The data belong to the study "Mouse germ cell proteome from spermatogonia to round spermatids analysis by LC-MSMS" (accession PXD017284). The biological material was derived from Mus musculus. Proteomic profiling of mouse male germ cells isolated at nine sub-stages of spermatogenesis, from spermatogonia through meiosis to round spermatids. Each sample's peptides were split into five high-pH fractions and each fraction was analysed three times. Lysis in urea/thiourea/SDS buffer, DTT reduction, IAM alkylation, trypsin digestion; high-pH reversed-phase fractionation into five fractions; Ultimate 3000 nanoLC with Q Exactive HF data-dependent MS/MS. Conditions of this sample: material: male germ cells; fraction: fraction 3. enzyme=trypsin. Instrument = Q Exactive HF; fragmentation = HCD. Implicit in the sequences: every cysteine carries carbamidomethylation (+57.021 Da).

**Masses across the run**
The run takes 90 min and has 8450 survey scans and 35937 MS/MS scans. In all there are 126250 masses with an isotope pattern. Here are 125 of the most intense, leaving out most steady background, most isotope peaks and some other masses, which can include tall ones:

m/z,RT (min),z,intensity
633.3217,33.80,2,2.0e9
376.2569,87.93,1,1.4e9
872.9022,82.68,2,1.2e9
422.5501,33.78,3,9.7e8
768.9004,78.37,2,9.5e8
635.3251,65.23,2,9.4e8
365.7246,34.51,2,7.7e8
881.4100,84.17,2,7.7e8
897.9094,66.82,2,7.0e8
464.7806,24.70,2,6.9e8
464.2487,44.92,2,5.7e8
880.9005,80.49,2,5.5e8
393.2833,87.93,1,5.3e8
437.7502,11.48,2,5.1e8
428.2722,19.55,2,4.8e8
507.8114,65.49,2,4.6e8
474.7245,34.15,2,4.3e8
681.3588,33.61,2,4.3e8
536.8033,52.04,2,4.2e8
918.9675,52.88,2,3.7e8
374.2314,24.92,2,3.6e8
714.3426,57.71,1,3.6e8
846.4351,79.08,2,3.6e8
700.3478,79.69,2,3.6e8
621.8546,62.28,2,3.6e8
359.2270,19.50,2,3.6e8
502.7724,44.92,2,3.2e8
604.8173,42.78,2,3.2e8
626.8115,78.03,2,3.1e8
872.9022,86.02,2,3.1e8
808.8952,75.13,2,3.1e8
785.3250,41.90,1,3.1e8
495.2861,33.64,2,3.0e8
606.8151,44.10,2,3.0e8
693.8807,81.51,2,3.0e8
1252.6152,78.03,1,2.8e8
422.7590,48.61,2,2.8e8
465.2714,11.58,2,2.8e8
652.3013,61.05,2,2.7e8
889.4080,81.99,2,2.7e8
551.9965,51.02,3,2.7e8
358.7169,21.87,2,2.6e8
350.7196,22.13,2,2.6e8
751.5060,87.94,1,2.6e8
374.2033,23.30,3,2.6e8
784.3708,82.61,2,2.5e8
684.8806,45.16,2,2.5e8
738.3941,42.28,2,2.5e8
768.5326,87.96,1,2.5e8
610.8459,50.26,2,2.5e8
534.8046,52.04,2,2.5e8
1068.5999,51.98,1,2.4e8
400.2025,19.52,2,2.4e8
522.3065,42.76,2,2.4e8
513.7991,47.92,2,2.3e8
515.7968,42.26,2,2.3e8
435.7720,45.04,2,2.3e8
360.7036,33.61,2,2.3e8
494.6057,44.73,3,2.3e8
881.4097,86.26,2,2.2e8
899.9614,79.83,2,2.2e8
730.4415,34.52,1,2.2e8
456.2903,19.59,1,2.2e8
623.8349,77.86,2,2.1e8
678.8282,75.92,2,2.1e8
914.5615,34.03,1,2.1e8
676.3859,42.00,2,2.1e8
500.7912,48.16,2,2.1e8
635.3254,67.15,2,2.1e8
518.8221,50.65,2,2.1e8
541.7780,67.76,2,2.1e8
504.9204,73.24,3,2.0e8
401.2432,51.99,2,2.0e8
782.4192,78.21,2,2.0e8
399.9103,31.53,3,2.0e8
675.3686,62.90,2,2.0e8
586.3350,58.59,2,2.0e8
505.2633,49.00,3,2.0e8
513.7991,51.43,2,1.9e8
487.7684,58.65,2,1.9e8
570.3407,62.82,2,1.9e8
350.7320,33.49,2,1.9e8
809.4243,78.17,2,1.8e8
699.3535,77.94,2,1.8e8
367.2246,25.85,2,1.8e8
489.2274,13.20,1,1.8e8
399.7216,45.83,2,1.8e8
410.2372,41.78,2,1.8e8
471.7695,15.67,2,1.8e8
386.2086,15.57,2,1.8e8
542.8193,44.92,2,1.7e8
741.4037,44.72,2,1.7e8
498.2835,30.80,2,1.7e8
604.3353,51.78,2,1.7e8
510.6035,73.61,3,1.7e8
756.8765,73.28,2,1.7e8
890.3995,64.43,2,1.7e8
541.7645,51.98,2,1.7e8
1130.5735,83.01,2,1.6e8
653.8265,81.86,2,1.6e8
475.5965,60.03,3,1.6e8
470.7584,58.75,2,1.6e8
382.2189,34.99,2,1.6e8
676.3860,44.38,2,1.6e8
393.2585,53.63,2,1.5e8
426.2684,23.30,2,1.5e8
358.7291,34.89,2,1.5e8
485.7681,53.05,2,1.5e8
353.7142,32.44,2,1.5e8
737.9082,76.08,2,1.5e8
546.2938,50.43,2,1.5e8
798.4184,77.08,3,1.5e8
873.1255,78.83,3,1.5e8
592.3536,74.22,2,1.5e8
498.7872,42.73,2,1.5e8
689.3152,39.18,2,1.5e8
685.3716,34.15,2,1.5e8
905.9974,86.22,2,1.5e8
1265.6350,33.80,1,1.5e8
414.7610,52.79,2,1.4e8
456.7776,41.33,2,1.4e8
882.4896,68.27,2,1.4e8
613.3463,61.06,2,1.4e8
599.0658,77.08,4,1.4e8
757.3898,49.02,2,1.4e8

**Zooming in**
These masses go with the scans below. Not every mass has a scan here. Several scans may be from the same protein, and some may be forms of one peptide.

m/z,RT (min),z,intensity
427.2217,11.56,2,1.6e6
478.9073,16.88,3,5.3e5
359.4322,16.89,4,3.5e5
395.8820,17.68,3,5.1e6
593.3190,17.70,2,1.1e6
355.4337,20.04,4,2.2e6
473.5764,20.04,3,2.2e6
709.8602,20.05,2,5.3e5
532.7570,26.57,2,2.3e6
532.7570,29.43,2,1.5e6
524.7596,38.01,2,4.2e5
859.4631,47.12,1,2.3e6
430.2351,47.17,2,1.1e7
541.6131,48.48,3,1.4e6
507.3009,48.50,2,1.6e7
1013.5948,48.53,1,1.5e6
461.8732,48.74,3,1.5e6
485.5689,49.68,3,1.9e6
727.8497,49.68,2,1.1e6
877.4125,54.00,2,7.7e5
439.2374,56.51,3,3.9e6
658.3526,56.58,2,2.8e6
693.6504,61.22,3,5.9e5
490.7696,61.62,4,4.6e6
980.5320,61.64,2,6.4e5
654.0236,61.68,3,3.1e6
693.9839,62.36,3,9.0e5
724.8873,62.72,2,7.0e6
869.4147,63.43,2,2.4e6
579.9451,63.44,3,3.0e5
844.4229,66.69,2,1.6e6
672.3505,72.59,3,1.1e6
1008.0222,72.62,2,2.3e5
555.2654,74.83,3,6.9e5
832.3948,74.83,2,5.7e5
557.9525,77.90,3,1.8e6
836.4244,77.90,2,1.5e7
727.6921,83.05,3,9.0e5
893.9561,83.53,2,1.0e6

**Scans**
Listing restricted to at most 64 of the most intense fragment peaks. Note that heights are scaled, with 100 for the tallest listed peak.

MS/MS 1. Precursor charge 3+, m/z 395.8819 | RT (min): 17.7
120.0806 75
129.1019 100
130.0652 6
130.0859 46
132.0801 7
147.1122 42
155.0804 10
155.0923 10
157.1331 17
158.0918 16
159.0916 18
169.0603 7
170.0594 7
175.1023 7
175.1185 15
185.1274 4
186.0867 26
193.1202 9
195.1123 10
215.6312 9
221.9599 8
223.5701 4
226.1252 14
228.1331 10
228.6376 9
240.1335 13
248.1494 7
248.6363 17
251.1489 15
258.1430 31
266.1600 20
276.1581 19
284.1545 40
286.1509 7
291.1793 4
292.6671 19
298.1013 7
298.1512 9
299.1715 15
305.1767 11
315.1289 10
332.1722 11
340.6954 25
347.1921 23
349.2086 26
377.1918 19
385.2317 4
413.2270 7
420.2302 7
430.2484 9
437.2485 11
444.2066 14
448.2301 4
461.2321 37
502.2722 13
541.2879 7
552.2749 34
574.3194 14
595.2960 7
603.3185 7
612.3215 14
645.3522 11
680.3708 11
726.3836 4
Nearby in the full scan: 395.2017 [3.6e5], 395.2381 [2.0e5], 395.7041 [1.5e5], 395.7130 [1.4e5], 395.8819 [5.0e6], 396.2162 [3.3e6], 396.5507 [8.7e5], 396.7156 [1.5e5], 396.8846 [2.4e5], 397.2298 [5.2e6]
Candidates: {"HKFQALNAEK": 0.99}
Source protein: Serine/threonine-protein kinase ATR (Atr, Q9JKK8)
Peaks accounted for: 120.08: imm. F; 129.10: y1-H2O; 130.09: y1-NH3; 147.11: y1; 248.15: b2-H2O; 258.14: y2-H2O; 266.16: b2; 276.16: y2; 298.15: b5-NH3 2+; 299.17: internal-ALN; 315.13: internal-NAE; 347.19: y3; 385.23: a3; 413.23: b3; 420.23: b7 2+; 444.21: y4-NH3; 461.23: y4; 541.29: b4; 574.32: y5; 595.30: b5-NH3; 612.32: b5; 645.35: y6

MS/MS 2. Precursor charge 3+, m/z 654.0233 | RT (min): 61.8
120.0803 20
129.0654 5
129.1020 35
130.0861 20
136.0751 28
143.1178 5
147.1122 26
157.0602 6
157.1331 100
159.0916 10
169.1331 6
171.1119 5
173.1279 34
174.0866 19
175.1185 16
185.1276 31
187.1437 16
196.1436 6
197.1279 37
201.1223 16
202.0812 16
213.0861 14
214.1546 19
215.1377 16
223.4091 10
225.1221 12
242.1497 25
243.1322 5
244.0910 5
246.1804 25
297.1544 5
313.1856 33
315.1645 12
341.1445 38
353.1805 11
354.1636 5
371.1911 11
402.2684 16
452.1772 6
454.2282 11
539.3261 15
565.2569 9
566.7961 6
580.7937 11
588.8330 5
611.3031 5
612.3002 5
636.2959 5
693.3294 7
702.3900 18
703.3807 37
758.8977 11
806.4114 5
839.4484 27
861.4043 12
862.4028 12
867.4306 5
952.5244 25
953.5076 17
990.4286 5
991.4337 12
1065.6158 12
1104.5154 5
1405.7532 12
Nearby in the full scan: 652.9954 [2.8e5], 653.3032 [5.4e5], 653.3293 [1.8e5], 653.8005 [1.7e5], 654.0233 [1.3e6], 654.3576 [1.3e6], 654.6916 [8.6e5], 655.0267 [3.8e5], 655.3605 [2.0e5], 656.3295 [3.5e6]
Candidates: {"AIQLEPDQIIHYHGVVK": 0.99}
Source protein: Serine/threonine-protein kinase ATR (Atr, Q9JKK8)
Peaks accounted for: 129.10: y1-H2O; 130.09: y1-NH3; 136.08: imm. Y; 147.11: y1; 157.13: a2; 173.13: y3 2+; 185.13: b2; 213.09: internal-PD; 214.15: internal-IQ-CO; 215.14: internal-LE-CO; 225.12: internal-LE-H2O; 242.15: internal-IQ; 243.13: internal-LE; 244.09: internal-DQ; 246.18: y2; 313.19: b3; 341.14: internal-PDQ; 353.18: internal-QLE-H2O; 371.19: internal-QLE; 402.27: y4; 454.23: internal-PDQI; 539.33: y5; 588.83: y10-NH3 2+; 702.39: y6; 703.38: y12 2+; 758.90: y13-H2O 2+; 839.45: y7; 952.52: y8; 1065.62: y9; 1405.75: y12

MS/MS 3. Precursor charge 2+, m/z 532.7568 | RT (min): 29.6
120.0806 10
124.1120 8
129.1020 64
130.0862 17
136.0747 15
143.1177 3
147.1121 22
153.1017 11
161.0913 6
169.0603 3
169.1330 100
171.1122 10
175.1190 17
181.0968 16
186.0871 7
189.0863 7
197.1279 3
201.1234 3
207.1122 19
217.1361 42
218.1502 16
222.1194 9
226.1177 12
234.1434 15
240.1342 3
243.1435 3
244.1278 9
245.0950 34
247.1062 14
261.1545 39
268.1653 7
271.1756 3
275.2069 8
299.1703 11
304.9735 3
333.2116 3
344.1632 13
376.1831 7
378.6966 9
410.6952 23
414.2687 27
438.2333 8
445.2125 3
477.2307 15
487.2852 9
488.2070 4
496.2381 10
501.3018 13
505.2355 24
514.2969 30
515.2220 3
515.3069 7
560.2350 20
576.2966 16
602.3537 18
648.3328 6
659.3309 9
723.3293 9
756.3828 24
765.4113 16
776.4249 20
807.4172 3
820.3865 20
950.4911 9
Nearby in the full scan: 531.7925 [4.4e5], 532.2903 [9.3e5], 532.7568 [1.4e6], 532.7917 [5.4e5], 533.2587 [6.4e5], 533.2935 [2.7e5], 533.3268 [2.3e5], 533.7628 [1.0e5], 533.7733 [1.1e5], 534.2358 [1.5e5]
Candidates: {"LMPM[Oxidation]VTDNK": 0.99}
Source protein: Serine/threonine-protein kinase ATR (Atr, Q9JKK8)
Peaks accounted for: 129.10: y1-H2O; 130.09: y1-NH3; 147.11: y1; 217.14: a2; 243.14: y2-H2O; 244.13: y2-NH3; 261.15: y2; 344.16: internal-PM[Oxidation]V; 376.18: y3; 378.70: y7-CH4SO 2+; 410.70: y7 2+; 445.21: internal-PM[Oxidation]VT; 477.23: y4; 560.24: internal-PM[Oxidation]VTD; 576.30: y5; 659.33: y6-CH4SO; 723.33: y6; 756.38: y7-CH4SO; 820.39: y7

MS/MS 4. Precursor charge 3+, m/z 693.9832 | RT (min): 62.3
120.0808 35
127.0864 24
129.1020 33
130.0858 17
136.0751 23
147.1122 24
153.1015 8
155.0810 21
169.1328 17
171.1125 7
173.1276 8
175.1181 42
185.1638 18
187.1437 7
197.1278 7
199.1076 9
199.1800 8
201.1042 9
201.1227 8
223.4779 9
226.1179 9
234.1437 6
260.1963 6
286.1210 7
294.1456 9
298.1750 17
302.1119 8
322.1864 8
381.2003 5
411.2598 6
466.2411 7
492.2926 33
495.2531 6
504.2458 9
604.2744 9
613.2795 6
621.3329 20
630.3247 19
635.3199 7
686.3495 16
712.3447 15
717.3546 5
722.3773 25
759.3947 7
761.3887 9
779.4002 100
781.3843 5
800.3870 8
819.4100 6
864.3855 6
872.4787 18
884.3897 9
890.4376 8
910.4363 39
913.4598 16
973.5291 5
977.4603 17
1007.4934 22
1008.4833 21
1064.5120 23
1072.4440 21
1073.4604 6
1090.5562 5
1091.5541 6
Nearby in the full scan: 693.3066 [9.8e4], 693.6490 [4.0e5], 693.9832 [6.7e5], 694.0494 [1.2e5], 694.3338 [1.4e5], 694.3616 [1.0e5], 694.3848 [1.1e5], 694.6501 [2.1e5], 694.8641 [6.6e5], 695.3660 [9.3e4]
Candidates: {"LTHNM[Oxidation]VN[Deamidated]GMGPMGTEGLFR selected as M+1": 0.90}
Source protein: Serine/threonine-protein kinase ATR (Atr, Q9JKK8)
Peaks accounted for: 120.08: imm. F; 127.09: internal-GP-CO; 155.08: internal-GP; 171.11: internal-GL; 175.12: y1; 187.14: a2; 197.13: b2-H2O; 286.12: internal-MGP; 322.19: y2; 381.20: y7-H2O 2+; 466.24: b4; 492.29: y4; 495.25: y9-H2O 2+; 504.25: y9 2+; 613.28: b5; 621.33: y5; 712.34: b6; 722.38: y6; 761.39: y7-H2O; 779.40: y7; 864.39: y16 2+; 884.39: b8; 910.44: y8; 1007.49: y9; 1064.51: y10; 1072.44: b10

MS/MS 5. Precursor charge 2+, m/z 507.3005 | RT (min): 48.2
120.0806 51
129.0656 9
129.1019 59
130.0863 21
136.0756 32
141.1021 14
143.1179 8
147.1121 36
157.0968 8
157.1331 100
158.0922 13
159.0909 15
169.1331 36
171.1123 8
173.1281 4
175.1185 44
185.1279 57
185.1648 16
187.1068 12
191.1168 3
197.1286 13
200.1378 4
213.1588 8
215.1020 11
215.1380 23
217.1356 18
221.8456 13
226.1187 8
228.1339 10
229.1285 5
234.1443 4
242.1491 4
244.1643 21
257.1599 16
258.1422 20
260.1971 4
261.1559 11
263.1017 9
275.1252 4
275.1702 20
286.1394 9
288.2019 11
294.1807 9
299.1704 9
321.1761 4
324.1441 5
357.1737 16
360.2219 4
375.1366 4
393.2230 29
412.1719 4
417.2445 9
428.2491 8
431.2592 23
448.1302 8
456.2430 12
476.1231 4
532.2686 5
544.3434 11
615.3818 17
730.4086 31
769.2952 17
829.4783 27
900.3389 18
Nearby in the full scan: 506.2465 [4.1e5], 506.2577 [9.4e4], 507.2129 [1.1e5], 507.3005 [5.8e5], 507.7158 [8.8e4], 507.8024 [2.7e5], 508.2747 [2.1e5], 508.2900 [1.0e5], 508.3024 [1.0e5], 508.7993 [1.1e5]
Candidates: {"ALVDALGVQK": 0.99}
Source protein: Serine/threonine-protein kinase ATR (Atr, Q9JKK8)
Peaks accounted for: 129.10: y1-H2O; 130.09: y1-NH3; 147.11: y1; 157.13: a2; 185.13: b2; 242.15: internal-ALG; 257.16: y2-H2O; 258.14: y2-NH3; 275.17: y2; 286.14: internal-VDA; 357.17: internal-DALG; 431.26: y4; 544.34: y5; 615.38: y6; 730.41: y7; 829.48: y8

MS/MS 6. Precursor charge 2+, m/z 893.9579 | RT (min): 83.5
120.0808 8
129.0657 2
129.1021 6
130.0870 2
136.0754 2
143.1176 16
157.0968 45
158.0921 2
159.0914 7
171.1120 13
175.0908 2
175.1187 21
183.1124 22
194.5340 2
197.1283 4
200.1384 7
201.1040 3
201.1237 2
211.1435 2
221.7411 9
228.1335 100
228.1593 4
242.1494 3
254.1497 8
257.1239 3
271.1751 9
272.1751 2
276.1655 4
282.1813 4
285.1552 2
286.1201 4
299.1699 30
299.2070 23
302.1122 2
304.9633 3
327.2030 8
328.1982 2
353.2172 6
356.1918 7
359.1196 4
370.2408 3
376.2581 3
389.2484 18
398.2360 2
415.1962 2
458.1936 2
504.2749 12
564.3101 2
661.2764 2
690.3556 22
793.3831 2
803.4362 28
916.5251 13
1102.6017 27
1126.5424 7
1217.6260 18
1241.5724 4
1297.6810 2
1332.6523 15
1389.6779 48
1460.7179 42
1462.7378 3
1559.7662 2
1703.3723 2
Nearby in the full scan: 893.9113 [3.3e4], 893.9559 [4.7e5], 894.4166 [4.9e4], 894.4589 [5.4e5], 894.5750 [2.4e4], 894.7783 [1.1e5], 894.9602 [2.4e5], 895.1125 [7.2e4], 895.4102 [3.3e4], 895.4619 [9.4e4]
Candidates: {"VGAVAGN[Deamidated]DWIIWDITR": 0.99}
Source protein: Nucleoporin Nup37 (Nup37, Q9CWU9)
Peaks accounted for: 129.07: internal-GA; 129.10: a2; 143.12: internal-AV-CO; 157.10: b2; 158.09: y1-NH3; 159.09: imm. W; 171.11: internal-AV; 175.12: y1; 200.14: a3; 228.13: b3; 242.15: internal-AVA; 276.17: y2; 299.17: internal-GAVA; 299.21: a4; 302.11: internal-DW; 327.20: b4; 359.12: internal-AGN[Deamidated]D; 370.24: a5; 389.25: y3; 398.24: b5; 415.20: internal-DWI; 504.27: y4; 690.36: y5; 803.44: y6; 916.53: y7; 1102.60: y8; 1217.63: y9; 1332.65: y10; 1389.68: y11; 1460.72: y12; 1559.77: y13

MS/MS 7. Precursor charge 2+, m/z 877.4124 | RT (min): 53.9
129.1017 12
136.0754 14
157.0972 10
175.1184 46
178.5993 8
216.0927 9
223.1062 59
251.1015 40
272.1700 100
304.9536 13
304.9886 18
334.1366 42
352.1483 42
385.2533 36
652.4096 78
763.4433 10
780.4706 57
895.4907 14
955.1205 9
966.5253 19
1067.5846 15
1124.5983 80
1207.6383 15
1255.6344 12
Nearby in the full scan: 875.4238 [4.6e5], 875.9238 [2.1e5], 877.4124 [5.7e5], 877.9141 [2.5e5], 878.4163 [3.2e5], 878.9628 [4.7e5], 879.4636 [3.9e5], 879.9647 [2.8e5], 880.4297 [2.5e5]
Candidates: {"SYTM[Oxidation]MGTADQPGLIPR": 0.80, "SYTMM[Oxidation]GTADQPGLIPR": 0.20}
Localization is not certain.
Source protein: Kinesin family member 13B (Kif13b, A0A286YCV9)
Peaks accounted for (top candidate): 136.08: imm. Y; 175.12: y1; 223.11: a2; 251.10: b2; 272.17: y2; 334.14: b3-H2O; 352.15: b3; 385.25: y3; 652.41: y6; 763.44: y7-NH3; 780.47: y7; 895.49: y8; 966.53: y9; 1067.58: y10; 1124.60: y11; 1255.63: y12

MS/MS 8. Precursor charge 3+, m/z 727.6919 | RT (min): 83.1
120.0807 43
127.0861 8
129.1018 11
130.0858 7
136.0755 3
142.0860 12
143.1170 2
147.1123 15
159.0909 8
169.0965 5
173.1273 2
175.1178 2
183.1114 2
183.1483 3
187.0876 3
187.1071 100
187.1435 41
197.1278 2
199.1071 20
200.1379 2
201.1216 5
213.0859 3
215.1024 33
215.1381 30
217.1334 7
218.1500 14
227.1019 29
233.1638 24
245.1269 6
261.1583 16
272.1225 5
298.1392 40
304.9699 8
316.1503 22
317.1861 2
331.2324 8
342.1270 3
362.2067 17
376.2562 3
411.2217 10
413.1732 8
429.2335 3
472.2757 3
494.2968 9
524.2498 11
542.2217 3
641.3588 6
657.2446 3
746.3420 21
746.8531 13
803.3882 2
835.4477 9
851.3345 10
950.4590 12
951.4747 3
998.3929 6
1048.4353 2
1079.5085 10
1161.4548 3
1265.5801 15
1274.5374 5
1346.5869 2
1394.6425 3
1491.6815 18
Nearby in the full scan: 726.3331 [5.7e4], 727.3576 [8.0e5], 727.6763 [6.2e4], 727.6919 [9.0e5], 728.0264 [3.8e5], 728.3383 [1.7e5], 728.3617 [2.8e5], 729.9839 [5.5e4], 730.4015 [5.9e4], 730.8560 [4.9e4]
Candidates: {"DVTLFLPEWEDGHFYLAK selected as M+1": 0.99}
Source protein: Serine/threonine-protein kinase ATR (Atr, Q9JKK8)
Peaks accounted for: 120.08: imm. F; 129.10: y1-H2O; 130.09: y1-NH3; 136.08: imm. Y; 147.11: y1; 159.09: imm. W; 187.11: a2; 187.14: internal-TL-CO; 197.13: internal-TL-H2O; 199.11: internal-PE-CO; 200.14: y2-H2O; 201.12: y2-NH3; 215.10: b2; 215.14: internal-TL; 218.15: y2; 227.10: internal-PE; 233.16: internal-LF-CO; 261.16: internal-LF; 298.14: b3-H2O; 316.15: b3; 331.23: y3; 362.21: internal-TLF; 411.22: b4-H2O; 429.23: b4; 494.30: y4; 542.22: internal-PEWE; 641.36: y5; 657.24: internal-PEWED; 746.34: y12 2+; 835.45: y7; 950.46: y8; 1079.51: y9; 1265.58: y10; 1394.64: y11; 1491.68: y12

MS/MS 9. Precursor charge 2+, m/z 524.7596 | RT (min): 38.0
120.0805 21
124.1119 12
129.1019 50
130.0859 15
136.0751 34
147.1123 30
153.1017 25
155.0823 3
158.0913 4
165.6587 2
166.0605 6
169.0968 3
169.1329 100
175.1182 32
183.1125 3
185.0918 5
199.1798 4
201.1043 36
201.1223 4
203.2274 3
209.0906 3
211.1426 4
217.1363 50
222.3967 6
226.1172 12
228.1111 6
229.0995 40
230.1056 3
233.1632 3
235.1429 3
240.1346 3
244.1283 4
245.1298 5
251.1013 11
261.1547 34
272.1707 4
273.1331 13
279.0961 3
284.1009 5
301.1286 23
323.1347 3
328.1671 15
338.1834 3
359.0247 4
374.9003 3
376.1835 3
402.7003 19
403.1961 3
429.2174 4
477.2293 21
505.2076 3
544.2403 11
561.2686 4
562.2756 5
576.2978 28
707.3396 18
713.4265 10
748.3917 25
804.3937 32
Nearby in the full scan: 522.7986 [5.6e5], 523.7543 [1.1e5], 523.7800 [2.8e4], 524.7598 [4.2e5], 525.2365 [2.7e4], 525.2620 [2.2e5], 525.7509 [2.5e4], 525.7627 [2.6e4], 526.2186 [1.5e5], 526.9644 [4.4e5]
Relative to scan 3, the neutral mass is about 15.99 Da lighter. Recurring here: that scan's y1, y2, y3, y4 and y5. Moved by the same mass, divided by the ion's charge: that scan's y6 to 707.34, y7 to 804.39, y7 2+ to 402.70.
Candidates: {"LMPMVTDNK": 0.99}
Source protein: Serine/threonine-protein kinase ATR (Atr, Q9JKK8)
Peaks accounted for: 129.10: y1-H2O; 130.09: y1-NH3; 147.11: y1; 217.14: a2; 244.13: y2-NH3; 245.13: b2; 261.15: y2; 328.17: internal-PMV; 376.18: y3; 402.70: y7 2+; 429.22: internal-PMVT; 477.23: y4; 544.24: internal-PMVTD; 576.30: y5; 707.34: y6; 804.39: y7

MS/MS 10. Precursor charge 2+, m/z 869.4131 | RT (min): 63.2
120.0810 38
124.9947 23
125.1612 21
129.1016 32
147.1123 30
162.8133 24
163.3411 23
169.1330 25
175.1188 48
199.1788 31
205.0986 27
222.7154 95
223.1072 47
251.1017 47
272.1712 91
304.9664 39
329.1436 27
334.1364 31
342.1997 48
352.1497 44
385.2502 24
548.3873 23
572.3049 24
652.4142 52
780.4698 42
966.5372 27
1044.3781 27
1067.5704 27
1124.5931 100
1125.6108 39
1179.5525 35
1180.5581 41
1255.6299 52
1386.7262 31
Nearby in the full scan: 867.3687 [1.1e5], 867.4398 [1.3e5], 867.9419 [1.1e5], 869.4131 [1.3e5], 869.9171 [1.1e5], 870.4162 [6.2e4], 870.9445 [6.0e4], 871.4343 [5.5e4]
Candidates: {"SYTMMGTADQPGLIPR": 0.99}
Source protein: Kinesin family member 13B (Kif13b, A0A286YCV9)
Peaks accounted for: 175.12: y1; 223.11: a2; 251.10: b2; 272.17: y2; 334.14: b3-H2O; 352.15: b3; 385.25: y3; 652.41: y6; 780.47: y7; 966.54: y9; 1067.57: y10; 1124.59: y11; 1255.63: y12

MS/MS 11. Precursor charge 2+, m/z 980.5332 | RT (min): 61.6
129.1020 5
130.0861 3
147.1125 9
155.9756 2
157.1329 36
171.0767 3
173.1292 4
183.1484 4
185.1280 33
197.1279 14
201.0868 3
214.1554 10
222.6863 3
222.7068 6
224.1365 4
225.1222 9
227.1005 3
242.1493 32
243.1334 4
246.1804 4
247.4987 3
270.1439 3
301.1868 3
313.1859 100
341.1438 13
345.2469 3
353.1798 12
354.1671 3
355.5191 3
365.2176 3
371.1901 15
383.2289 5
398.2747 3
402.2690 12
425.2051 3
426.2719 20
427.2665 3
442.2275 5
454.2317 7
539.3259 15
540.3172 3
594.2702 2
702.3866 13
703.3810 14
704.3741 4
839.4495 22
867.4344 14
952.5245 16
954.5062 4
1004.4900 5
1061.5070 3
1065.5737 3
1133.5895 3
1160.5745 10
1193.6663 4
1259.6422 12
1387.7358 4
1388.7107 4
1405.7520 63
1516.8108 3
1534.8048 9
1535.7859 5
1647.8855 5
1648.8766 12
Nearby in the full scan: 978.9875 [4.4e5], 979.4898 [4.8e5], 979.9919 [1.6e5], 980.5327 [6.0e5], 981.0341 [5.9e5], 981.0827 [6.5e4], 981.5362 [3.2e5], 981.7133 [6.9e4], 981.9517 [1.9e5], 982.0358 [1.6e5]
Same neutral mass as scan 2, in a different charge state and at about the same time. Recurring here: that scan's y2, y4, y5, y6, y7, y8, y12 and y12 2+.
Candidates: {"AIQLEPDQIIHYHGVVK": 0.99}
Source protein: Serine/threonine-protein kinase ATR (Atr, Q9JKK8)
Peaks accounted for: 129.10: y1-H2O; 130.09: y1-NH3; 147.11: y1; 157.13: a2; 185.13: b2; 214.16: internal-IQ-CO; 225.12: internal-LE-H2O; 227.10: internal-EP; 242.15: internal-IQ; 243.13: internal-LE; 246.18: y2; 313.19: b3; 341.14: internal-PDQ; 345.25: y3; 353.18: internal-QLE-H2O; 371.19: internal-QLE; 398.27: a4; 402.27: y4; 426.27: b4; 454.23: internal-PDQI; 539.33: y5; 702.39: y6; 703.38: y12 2+; 704.37: internal-PDQIIH; 839.45: y7; 952.52: y8; 1193.67: y10; 1387.74: y12-H2O; 1388.71: y12-NH3; 1405.75: y12; 1516.81: y13-H2O; 1534.80: y13; 1647.89: y14

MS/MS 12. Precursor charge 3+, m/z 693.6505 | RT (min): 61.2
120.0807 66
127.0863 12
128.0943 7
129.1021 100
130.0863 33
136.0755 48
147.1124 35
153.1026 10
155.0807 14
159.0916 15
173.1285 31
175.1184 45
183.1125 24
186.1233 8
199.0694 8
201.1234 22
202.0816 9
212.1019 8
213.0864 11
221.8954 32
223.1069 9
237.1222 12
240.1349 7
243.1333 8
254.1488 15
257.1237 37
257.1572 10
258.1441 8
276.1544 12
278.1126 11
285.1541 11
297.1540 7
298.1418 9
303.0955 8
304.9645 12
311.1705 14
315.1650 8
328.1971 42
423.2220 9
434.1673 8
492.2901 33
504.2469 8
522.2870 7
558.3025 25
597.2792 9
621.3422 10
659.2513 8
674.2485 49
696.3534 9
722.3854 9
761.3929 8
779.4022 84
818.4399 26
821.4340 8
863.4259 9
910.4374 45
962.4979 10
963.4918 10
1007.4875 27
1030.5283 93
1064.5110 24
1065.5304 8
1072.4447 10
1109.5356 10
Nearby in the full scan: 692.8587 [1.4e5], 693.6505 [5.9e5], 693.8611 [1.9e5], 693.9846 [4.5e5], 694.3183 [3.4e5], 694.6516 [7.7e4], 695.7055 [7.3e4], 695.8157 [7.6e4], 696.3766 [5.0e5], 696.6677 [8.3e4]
Candidates: {"LTHNMVN[Deamidated]GM[Oxidation]GPMGTEGLFR": 0.90}
Source protein: Serine/threonine-protein kinase ATR (Atr, Q9JKK8)
Peaks accounted for: 120.08: imm. F; 175.12: y1; 311.17: y5 2+; 492.29: y4; 504.25: y9 2+; 597.28: b5; 621.34: y5; 696.35: b6; 722.39: y6; 761.39: y7-H2O; 779.40: y7; 910.44: y8; 1007.49: y9; 1064.51: y10; 1072.44: b10

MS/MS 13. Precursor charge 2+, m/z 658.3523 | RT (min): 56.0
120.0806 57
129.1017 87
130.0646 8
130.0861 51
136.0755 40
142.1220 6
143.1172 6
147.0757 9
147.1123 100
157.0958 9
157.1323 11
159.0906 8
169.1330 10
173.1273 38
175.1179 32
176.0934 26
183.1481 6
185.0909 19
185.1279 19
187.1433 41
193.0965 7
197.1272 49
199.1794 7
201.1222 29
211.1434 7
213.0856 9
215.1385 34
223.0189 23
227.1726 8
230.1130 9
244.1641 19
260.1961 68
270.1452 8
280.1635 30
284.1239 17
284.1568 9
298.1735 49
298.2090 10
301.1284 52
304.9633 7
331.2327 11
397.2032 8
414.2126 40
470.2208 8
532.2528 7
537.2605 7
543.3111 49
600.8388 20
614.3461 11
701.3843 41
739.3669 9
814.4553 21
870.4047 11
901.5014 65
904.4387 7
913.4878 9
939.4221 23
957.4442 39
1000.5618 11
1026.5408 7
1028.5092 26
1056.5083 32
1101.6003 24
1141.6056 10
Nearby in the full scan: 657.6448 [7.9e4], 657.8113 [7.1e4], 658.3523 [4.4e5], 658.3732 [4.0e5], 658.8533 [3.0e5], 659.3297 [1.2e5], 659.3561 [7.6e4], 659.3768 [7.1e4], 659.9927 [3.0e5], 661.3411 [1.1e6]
Candidates: {"DQREPLMSVLK": 0.99}
Source protein: Serine/threonine-protein kinase ATR (Atr, Q9JKK8)
Peaks accounted for: 129.10: y1-H2O; 130.09: y1-NH3; 147.11: y1; 260.20: y2; 280.16: y5-H2O 2+; 470.22: b8-H2O 2+; 600.84: y10 2+; 739.37: b6; 870.40: b7; 939.42: b8-H2O; 957.44: b8; 1028.51: a9; 1056.51: b9
Likely co-fragmented peptide: ITTVSLSAPDALK, 2+, precursor 658.37. Ions: 215.14: b2; 331.23: y3; 543.31: y5; 614.35: y6; 1000.56: y10

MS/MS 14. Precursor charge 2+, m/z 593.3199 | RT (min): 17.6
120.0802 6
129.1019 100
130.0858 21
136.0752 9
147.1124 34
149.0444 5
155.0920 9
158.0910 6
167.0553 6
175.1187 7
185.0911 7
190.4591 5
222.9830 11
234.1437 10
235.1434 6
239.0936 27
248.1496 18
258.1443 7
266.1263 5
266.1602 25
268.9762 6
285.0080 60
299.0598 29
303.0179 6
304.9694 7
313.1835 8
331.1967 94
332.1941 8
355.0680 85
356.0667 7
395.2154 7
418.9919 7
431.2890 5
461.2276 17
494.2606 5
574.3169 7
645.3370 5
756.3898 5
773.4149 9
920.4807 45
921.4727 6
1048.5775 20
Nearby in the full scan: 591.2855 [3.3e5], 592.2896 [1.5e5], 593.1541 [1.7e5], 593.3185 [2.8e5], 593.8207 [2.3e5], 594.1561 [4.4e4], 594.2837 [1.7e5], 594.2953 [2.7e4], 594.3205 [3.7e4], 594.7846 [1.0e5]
The same neutral mass as scan 1, in a different charge state and at about the same time. Shared peaks include that scan's b2, y1 and y5.
Candidates: {"HKFQALNAEK": 0.99}
Source protein: Serine/threonine-protein kinase ATR (Atr, Q9JKK8)
Peaks accounted for: 120.08: imm. F; 129.10: y1-H2O; 130.09: y1-NH3; 147.11: y1; 248.15: b2-H2O; 258.14: y2-H2O; 266.16: b2; 313.18: internal-QAL; 395.22: b3-H2O; 574.32: y5; 756.39: y7-NH3; 773.41: y7; 920.48: y8; 1048.58: y9

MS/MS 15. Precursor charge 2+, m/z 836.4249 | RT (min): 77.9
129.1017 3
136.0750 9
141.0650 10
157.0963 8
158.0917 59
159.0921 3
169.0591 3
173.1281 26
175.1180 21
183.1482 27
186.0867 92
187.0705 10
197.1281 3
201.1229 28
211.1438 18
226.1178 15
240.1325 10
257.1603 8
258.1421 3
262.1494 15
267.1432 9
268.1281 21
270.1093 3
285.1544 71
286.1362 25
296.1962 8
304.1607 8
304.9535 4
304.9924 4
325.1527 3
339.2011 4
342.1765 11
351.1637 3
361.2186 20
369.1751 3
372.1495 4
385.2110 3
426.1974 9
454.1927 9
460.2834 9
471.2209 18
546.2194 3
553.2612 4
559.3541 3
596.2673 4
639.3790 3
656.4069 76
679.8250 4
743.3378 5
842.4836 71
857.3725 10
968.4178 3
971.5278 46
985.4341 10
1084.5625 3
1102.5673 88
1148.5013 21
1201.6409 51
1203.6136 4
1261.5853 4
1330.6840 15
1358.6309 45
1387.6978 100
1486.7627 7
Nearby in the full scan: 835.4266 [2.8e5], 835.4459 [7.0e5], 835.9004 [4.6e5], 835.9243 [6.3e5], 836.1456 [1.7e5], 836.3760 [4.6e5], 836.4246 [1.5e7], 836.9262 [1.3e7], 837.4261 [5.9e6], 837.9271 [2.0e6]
Candidates: {"NAVGEVMEWPVVVSR": 0.99}
Source protein: Serine/threonine-protein kinase ATR (Atr, Q9JKK8)
Peaks accounted for: 129.10: internal-VG-CO; 157.10: internal-VG; 158.09: a2; 159.09: imm. W; 169.06: b2-NH3; 175.12: y1; 186.09: b2; 187.07: internal-GE; 197.13: internal-PV; 257.16: a3; 262.15: y2; 267.14: b3-H2O; 268.13: b3-NH3; 285.15: b3; 286.14: internal-VGE; 296.20: internal-PVV; 325.15: b4-NH3; 342.18: b4; 361.22: y3; 454.19: b5-NH3; 460.28: y4; 471.22: b5; 553.26: b6-NH3; 559.35: y5; 639.38: y6-NH3; 656.41: y6; 842.48: y7; 971.53: y8; 1084.56: y9-H2O; 1102.57: y9; 1201.64: y10; 1330.68: y11; 1387.70: y12; 1486.76: y13

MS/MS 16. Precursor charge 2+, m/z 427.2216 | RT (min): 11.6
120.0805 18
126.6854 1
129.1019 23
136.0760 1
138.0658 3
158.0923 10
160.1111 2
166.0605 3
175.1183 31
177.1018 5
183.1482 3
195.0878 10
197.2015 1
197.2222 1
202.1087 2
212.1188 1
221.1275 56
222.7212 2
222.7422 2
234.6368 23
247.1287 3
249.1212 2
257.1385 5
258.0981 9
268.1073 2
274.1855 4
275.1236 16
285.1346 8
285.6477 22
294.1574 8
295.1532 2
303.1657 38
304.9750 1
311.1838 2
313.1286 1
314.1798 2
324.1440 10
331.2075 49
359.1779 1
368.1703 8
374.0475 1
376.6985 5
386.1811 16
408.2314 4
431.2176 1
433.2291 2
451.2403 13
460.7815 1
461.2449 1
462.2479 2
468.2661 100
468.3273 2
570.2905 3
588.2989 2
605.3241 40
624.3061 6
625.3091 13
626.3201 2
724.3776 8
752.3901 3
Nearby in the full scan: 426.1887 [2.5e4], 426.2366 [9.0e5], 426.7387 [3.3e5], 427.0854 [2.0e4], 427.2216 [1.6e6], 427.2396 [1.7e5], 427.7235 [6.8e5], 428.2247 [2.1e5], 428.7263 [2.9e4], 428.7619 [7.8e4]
Candidates: {"TFHHGVR": 0.99}
Source protein: Nucleoporin Nup37 (Nup37, Q9CWU9)
Peaks accounted for: 120.08: imm. F; 158.09: y1-NH3; 175.12: y1; 195.09: internal-HG; 221.13: a2; 234.64: y4 2+; 247.13: internal-HH-CO; 249.12: b2; 257.14: internal-FH-CO; 274.19: y2; 275.12: internal-HH; 285.13: internal-FH; 294.16: internal-HGV; 303.17: y5 2+; 314.18: y3-NH3; 331.21: y3; 368.17: b3-H2O; 376.70: y6 2+; 386.18: b3; 451.24: y4-NH3; 468.27: y4; 588.30: y5-NH3; 605.32: y5; 752.39: y6

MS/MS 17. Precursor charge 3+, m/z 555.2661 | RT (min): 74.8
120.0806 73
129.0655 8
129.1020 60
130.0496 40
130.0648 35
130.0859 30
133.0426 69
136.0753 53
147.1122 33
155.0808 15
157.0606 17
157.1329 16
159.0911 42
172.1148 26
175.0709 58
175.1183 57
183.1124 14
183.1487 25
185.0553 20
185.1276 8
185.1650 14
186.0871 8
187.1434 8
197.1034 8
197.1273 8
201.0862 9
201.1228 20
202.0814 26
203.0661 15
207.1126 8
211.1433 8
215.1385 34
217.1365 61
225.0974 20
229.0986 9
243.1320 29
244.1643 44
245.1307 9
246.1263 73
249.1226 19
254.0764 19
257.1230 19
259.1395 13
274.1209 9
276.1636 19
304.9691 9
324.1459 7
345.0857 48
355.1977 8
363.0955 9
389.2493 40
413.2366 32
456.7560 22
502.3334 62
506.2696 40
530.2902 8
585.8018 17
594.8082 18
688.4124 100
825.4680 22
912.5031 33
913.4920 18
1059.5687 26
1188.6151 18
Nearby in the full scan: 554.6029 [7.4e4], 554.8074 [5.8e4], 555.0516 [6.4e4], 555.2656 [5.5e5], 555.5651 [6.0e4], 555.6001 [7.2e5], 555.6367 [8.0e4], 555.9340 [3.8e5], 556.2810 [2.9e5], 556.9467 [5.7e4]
Candidates: {"DSCIEFSHWIITR": 0.99}
Source protein: Serine/threonine-protein kinase ATR (Atr, Q9JKK8)
Peaks accounted for: 120.08: imm. F; 133.04: imm. C(cam); 159.09: imm. W; 175.07: a2; 175.12: y1; 185.06: b2-H2O; 187.14: internal-IT-CO; 197.10: internal-SH-CO; 197.13: internal-IT-H2O; 203.07: b2; 215.14: internal-IT; 225.10: internal-SH; 243.13: internal-IE; 246.13: internal-CI-CO; 259.14: y2-NH3; 274.12: internal-CI; 276.16: y2; 324.15: internal-HW; 345.09: b3-H2O; 363.10: b3; 389.25: y3; 413.24: y6 2+; 456.76: y7 2+; 502.33: y4; 530.29: y8 2+; 585.80: y9-H2O 2+; 594.81: y9 2+; 688.41: y5; 825.47: y6; 912.50: y7; 1059.57: y8; 1188.62: y9

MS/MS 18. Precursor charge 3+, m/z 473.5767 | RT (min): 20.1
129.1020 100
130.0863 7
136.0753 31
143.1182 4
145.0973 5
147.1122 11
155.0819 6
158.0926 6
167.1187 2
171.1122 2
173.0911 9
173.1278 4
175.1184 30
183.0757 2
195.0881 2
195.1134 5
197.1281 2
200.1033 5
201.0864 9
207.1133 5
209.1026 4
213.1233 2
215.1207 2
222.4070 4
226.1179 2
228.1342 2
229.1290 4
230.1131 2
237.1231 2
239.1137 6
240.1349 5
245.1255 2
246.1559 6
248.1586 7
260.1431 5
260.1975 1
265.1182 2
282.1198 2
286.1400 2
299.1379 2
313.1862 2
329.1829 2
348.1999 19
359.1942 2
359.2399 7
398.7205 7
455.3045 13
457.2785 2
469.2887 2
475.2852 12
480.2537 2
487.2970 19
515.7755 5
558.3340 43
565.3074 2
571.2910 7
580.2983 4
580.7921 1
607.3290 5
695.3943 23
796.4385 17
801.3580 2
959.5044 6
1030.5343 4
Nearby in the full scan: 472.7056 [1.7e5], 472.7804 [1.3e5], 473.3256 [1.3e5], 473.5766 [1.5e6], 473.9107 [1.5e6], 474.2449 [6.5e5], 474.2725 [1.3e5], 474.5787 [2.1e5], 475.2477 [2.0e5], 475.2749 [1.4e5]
Candidates: {"MKEAYTHAQIAR": 0.99}
Source protein: Serine/threonine-protein kinase ATR (Atr, Q9JKK8)
Peaks accounted for: 136.08: imm. Y; 158.09: y1-NH3; 173.09: internal-EA-CO; 175.12: y1; 183.08: internal-EA-H2O; 200.10: internal-AQ; 201.09: internal-EA; 209.10: internal-HA; 229.13: y2-NH3; 237.12: internal-YT-CO; 239.11: internal-TH; 246.16: y2; 260.14: b2; 265.12: internal-YT; 313.19: internal-AQI; 329.18: internal-KEA; 348.20: y6 2+; 359.24: y3; 398.72: y7 2+; 469.29: y4-H2O; 480.25: y8 2+; 487.30: y4; 515.78: y9 2+; 558.33: y5; 571.29: y10-H2O 2+; 580.30: y10 2+; 695.39: y6; 796.44: y7; 959.50: y8; 1030.53: y9

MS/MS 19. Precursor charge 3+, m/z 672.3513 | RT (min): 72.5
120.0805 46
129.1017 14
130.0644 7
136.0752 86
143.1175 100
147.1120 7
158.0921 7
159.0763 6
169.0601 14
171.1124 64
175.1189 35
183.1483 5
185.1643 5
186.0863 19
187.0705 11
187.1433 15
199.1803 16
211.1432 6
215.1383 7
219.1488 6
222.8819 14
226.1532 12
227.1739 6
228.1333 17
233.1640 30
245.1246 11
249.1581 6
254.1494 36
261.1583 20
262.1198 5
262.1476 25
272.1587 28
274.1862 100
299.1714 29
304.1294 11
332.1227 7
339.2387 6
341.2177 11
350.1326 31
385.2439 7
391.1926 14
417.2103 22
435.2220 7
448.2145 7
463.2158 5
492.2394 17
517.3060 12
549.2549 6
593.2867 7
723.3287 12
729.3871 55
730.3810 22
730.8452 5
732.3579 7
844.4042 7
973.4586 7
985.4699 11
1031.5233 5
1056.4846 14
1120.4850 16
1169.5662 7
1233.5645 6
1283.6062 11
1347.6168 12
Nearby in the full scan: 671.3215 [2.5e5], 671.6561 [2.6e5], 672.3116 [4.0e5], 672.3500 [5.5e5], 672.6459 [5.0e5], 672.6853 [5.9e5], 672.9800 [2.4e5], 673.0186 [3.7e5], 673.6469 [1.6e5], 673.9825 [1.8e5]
Candidates: {"AVLGTLLNLM[Oxidation]EDPDKDVR": 0.99}
Source protein: Serine/threonine-protein kinase ATR (Atr, Q9JKK8)
Peaks accounted for: 143.12: a2; 158.09: y1-NH3; 171.11: b2; 175.12: y1; 254.15: internal-LGT-H2O; 272.16: internal-LGT; 274.19: y2; 341.22: b4; 385.24: internal-LGTL; 517.31: y4; 729.39: y6; 730.85: y12 2+; 844.40: y7; 973.46: y8; 1056.48: y9-CH4SO; 1120.49: y9; 1233.56: y10; 1347.62: y11

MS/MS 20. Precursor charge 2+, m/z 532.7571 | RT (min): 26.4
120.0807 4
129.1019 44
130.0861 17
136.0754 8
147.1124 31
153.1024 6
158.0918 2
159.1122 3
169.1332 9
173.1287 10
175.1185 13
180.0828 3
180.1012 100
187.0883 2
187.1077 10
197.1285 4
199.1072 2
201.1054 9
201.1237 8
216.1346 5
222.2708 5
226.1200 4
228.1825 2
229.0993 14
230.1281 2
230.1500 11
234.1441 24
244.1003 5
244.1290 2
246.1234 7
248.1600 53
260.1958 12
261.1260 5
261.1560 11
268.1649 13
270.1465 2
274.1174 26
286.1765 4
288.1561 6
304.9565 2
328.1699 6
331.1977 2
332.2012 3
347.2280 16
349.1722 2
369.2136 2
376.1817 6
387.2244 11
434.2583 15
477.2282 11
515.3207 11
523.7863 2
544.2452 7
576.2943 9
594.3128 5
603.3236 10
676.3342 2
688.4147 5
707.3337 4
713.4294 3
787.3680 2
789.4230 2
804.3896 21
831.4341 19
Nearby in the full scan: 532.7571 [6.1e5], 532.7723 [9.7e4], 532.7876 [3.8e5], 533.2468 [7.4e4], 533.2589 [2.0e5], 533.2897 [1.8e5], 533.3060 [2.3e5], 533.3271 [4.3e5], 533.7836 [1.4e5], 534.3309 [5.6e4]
The same precursor as scan 3, but 3 min earlier. A modification may sit on another residue here, which would move the fragments between the two sites. Recurring here: scan 3's y1, y2, y3, y4 and y5.
Candidates: {"LM[Oxidation]PMVTDNK": 0.99}
Source protein: Serine/threonine-protein kinase ATR (Atr, Q9JKK8)
Peaks accounted for: 129.10: y1-H2O; 130.09: y1-NH3; 147.11: y1; 197.13: b2-CH4SO; 244.13: y2-NH3; 261.13: b2; 261.16: y2; 376.18: y3; 477.23: y4; 576.29: y5; 707.33: y6; 787.37: y7-NH3; 804.39: y7

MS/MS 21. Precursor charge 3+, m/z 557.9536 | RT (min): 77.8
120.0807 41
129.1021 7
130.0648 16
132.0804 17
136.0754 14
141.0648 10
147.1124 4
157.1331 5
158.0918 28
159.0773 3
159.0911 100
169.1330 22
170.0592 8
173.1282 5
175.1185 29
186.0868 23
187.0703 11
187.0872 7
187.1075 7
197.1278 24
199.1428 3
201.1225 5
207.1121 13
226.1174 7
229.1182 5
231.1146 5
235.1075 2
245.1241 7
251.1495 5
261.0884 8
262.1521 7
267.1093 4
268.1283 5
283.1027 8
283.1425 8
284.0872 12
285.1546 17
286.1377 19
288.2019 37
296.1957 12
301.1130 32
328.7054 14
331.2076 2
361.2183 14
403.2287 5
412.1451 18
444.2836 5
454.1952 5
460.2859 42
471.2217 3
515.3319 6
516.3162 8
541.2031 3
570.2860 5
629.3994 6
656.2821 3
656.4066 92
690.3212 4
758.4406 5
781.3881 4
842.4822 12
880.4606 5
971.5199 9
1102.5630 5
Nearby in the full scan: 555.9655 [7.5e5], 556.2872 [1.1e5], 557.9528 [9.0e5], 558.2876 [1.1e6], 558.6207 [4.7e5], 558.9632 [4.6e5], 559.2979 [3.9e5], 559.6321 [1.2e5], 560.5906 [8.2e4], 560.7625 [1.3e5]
Same neutral mass as scan 15, in a different charge state and at about the same time. Shared peaks include scan 15's y1, y2, y3, y4, y6, y7, y8 and y9.
Candidates: {"NAVGEVMEWPVVVSR": 0.99}
Source protein: Serine/threonine-protein kinase ATR (Atr, Q9JKK8)
Peaks accounted for: 158.09: a2; 159.08: internal-GE-CO; 159.09: imm. W; 169.13: internal-PV-CO; 175.12: y1; 186.09: b2; 187.07: internal-GE; 187.11: internal-VS; 197.13: internal-PV; 199.14: internal-VV; 201.12: internal-EV-CO; 229.12: internal-EV; 231.11: internal-VM; 245.12: y2-NH3; 261.09: internal-ME; 262.15: y2; 268.13: b3-NH3; 285.15: b3; 286.14: internal-VGE; 296.20: internal-PVV; 328.71: y6 2+; 361.22: y3; 454.20: b5-NH3; 460.29: y4; 471.22: b5; 570.29: b6; 656.41: y6; 842.48: y7; 971.52: y8; 1102.56: y9

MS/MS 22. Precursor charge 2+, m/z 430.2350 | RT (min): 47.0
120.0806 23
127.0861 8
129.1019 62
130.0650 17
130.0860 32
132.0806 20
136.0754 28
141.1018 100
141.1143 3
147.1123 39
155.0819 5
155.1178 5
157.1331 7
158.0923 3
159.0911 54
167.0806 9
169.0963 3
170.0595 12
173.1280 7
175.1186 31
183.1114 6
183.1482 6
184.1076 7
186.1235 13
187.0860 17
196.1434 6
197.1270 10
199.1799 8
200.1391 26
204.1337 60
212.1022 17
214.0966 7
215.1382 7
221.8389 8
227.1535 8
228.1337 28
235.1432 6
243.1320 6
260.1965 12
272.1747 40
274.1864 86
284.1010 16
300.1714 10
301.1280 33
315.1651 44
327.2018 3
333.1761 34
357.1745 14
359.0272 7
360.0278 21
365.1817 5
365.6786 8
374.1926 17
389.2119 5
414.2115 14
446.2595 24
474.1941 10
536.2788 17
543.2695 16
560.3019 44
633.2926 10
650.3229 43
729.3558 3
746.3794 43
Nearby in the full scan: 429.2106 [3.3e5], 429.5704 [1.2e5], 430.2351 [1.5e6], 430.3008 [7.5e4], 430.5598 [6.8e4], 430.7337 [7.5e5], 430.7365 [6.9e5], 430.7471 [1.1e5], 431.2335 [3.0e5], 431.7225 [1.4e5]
Candidates: {"IWNLEGK": 0.99}
Source protein: Nucleoporin Nup37 (Nup37, Q9CWU9)
Peaks accounted for: 129.10: y1-H2O; 130.09: y1-NH3; 147.11: y1; 159.09: imm. W; 186.12: y2-H2O; 204.13: y2; 272.17: a2; 300.17: b2; 315.17: y3-H2O; 333.18: y3; 357.17: internal-NLE; 365.18: y6-NH3 2+; 414.21: b3; 446.26: y4; 560.30: y5; 729.36: y6-NH3; 746.38: y6

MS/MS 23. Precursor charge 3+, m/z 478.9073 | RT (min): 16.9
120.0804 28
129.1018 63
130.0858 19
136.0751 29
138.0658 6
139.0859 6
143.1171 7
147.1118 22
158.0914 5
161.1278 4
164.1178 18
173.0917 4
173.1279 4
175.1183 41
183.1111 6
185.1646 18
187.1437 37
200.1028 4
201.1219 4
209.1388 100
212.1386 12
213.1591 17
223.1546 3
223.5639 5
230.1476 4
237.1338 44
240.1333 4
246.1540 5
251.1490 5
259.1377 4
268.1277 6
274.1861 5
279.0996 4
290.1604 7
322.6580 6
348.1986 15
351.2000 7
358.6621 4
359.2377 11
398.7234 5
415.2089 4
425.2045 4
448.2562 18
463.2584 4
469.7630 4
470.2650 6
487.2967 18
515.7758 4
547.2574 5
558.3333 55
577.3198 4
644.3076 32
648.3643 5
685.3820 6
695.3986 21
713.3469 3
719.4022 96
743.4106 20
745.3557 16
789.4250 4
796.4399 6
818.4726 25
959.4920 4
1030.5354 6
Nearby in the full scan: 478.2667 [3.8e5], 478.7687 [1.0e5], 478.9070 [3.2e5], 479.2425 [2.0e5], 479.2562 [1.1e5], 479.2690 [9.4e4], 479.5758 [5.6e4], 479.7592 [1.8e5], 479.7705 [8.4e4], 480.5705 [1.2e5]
Relative to scan 18, this peptide measures about 15.99 Da heavier. Shared peaks include scan 18's y5, y6, y6 2+, y7, y7 2+, y8, y9 and y9 2+.
Candidates: {"M[Oxidation]KEAYTHAQIAR": 0.98}
Source protein: Serine/threonine-protein kinase ATR (Atr, Q9JKK8)
Peaks accounted for: 136.08: imm. Y; 158.09: y1-NH3; 175.12: y1; 212.14: b2-CH4SO; 246.15: y2; 348.20: y6 2+; 359.24: y3; 398.72: y7 2+; 470.27: y4-NH3; 487.30: y4; 515.78: y9 2+; 558.33: y5; 695.40: y6; 796.44: y7; 959.49: y8; 1030.54: y9

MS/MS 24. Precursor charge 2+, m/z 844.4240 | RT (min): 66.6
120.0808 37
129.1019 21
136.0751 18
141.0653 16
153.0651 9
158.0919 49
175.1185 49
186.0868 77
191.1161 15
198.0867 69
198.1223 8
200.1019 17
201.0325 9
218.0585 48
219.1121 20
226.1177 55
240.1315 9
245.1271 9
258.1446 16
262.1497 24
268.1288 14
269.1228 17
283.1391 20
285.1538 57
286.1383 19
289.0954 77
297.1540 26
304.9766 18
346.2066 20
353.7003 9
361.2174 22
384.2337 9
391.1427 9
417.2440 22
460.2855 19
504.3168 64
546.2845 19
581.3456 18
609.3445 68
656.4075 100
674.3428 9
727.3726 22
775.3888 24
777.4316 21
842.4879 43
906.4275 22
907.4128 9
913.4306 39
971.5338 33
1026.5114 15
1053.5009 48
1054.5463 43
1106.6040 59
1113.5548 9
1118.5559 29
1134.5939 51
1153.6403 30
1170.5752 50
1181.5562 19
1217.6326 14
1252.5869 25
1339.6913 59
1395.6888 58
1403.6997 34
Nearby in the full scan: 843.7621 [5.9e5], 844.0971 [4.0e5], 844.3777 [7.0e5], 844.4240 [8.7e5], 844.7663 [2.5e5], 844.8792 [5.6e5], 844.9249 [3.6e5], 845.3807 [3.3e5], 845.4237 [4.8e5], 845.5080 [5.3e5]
Relative to scan 21, the neutral mass is about 15.99 Da heavier. The peaks in common include that scan's b3, y1, y2, y3, y4, y6, y7 and y8. Moved by the same mass: scan 21's y9 to 1118.56.
Candidates: {"NAVGEVM[Oxidation]EWPVVVSR": 0.99}
Source protein: Serine/threonine-protein kinase ATR (Atr, Q9JKK8)
Peaks accounted for: 158.09: a2; 175.12: y1; 186.09: b2; 245.13: y2-NH3; 262.15: y2; 268.13: b3-NH3; 285.15: b3; 286.14: internal-VGE; 361.22: y3; 460.29: y4; 656.41: y6; 842.49: y7; 971.53: y8; 1118.56: y9; 1153.64: y10-CH4SO; 1217.63: y10; 1339.69: y12-CH4SO; 1403.70: y12
Likely co-fragmented peptide: GCAFAQFMTQEAAQK, 2+, precursor 844.38. Ions: 218.06: b2; 289.10: b3; 346.21: y3; 417.24: y4; 546.28: y5; 674.34: y6; 775.39: y7; 906.43: y8; 1053.50: y9; 1181.56: y10

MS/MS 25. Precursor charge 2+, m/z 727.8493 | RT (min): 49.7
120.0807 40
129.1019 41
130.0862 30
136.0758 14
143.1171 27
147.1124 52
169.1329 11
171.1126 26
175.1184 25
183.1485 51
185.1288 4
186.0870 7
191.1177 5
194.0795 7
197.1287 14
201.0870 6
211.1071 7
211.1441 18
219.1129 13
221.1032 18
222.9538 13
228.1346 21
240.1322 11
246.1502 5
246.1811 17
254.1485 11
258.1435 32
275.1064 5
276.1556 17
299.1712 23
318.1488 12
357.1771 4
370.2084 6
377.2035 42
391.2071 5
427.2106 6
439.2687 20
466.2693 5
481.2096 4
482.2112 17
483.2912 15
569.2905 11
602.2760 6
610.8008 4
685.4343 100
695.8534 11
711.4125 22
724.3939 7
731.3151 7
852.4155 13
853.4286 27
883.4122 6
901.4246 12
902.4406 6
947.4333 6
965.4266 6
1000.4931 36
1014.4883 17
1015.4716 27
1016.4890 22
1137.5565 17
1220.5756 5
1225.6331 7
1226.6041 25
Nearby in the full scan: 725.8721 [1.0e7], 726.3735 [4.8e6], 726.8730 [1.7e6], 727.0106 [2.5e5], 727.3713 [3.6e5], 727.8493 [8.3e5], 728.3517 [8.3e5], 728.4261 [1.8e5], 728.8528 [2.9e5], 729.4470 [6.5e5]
Candidates: {"AVM[Oxidation]HFESFITEK": 0.99}
Source protein: Serine/threonine-protein kinase ATR (Atr, Q9JKK8)
Peaks accounted for: 120.08: imm. F; 129.10: y1-H2O; 130.09: y1-NH3; 143.12: a2; 147.11: y1; 171.11: b2; 254.15: b3-CH4SO; 258.14: y2-H2O; 276.16: y2; 318.15: b3; 377.20: y3; 391.21: b4-CH4SO; 569.29: y9 2+; 602.28: b5; 695.85: prec-CH4SO 2+; 724.39: y6; 731.32: b6; 853.43: y7; 901.42: b8-CH4SO; 965.43: b8; 1000.49: y8; 1137.56: y9

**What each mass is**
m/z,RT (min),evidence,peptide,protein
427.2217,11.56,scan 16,TFHHGVR,Nup37
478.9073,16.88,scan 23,M[Oxidation]KEAYTHAQIAR,Atr
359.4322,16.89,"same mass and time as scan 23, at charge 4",M[Oxidation]KEAYTHAQIAR,Atr
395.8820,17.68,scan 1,HKFQALNAEK,Atr
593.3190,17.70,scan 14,HKFQALNAEK,Atr
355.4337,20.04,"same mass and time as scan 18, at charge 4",MKEAYTHAQIAR,Atr
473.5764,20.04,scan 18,MKEAYTHAQIAR,Atr
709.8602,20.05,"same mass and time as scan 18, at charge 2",MKEAYTHAQIAR,Atr
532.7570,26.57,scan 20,LM[Oxidation]PMVTDNK,Atr
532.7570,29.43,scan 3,LMPM[Oxidation]VTDNK,Atr
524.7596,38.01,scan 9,LMPMVTDNK,Atr
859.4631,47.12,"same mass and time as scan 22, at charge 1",IWNLEGK,Nup37
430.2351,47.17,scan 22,IWNLEGK,Nup37
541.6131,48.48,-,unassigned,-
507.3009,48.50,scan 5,ALVDALGVQK,Atr
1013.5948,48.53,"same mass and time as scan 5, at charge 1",ALVDALGVQK,Atr
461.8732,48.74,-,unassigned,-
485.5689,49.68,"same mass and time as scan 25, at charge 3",AVM[Oxidation]HFESFITEK,Atr
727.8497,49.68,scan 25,AVM[Oxidation]HFESFITEK,Atr
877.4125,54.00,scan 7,SYTM[Oxidation]MGTADQPGLIPR (site uncertain),Kif13b
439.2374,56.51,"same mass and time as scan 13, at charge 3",DQREPLMSVLK,Atr
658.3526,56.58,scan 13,DQREPLMSVLK,Atr
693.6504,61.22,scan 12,LTHNMVN[Deamidated]GM[Oxidation]GPMGTEGLFR,Atr
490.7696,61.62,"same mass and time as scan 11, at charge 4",AIQLEPDQIIHYHGVVK,Atr
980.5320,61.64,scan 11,AIQLEPDQIIHYHGVVK,Atr
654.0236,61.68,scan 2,AIQLEPDQIIHYHGVVK,Atr
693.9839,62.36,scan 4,LTHNM[Oxidation]VN[Deamidated]GMGPMGTEGLFR selected as M+1,Atr
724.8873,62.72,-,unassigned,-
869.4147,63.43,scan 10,SYTMMGTADQPGLIPR,Kif13b
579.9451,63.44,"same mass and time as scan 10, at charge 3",SYTMMGTADQPGLIPR,Kif13b
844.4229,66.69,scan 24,NAVGEVM[Oxidation]EWPVVVSR,Atr
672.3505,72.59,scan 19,AVLGTLLNLM[Oxidation]EDPDKDVR,Atr
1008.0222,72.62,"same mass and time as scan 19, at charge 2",AVLGTLLNLM[Oxidation]EDPDKDVR,Atr
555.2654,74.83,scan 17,DSCIEFSHWIITR,Atr
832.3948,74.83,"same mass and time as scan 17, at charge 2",DSCIEFSHWIITR,Atr
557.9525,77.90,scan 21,NAVGEVMEWPVVVSR,Atr
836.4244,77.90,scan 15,NAVGEVMEWPVVVSR,Atr
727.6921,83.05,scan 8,DVTLFLPEWEDGHFYLAK selected as M+1,Atr
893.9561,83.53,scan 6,VGAVAGN[Deamidated]DWIIWDITR,Nup37

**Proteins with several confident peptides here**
- Scans 1, 2, 3, 4, 5, 8, 9, 11, 12, 13, 14, 15, 17, 18, 19, 20, 21, 23, 24 and 25: 12 peptides of Serine/threonine-protein kinase ATR (Atr, Q9JKK8). These scans cover residues 97-109, 166-180, 381-390, 804-821, 850-861, 1594-1603, 1648-1659, 1719-1735, 2021-2038, 2043-2051, 2506-2524 and 2536-2546 of its 2635 residues.
- Scans 6, 16 and 22: 3 peptides of Nucleoporin Nup37 (Nup37, Q9CWU9). These scans cover residues 68-74, 151-157 and 224-239 of its 326 residues.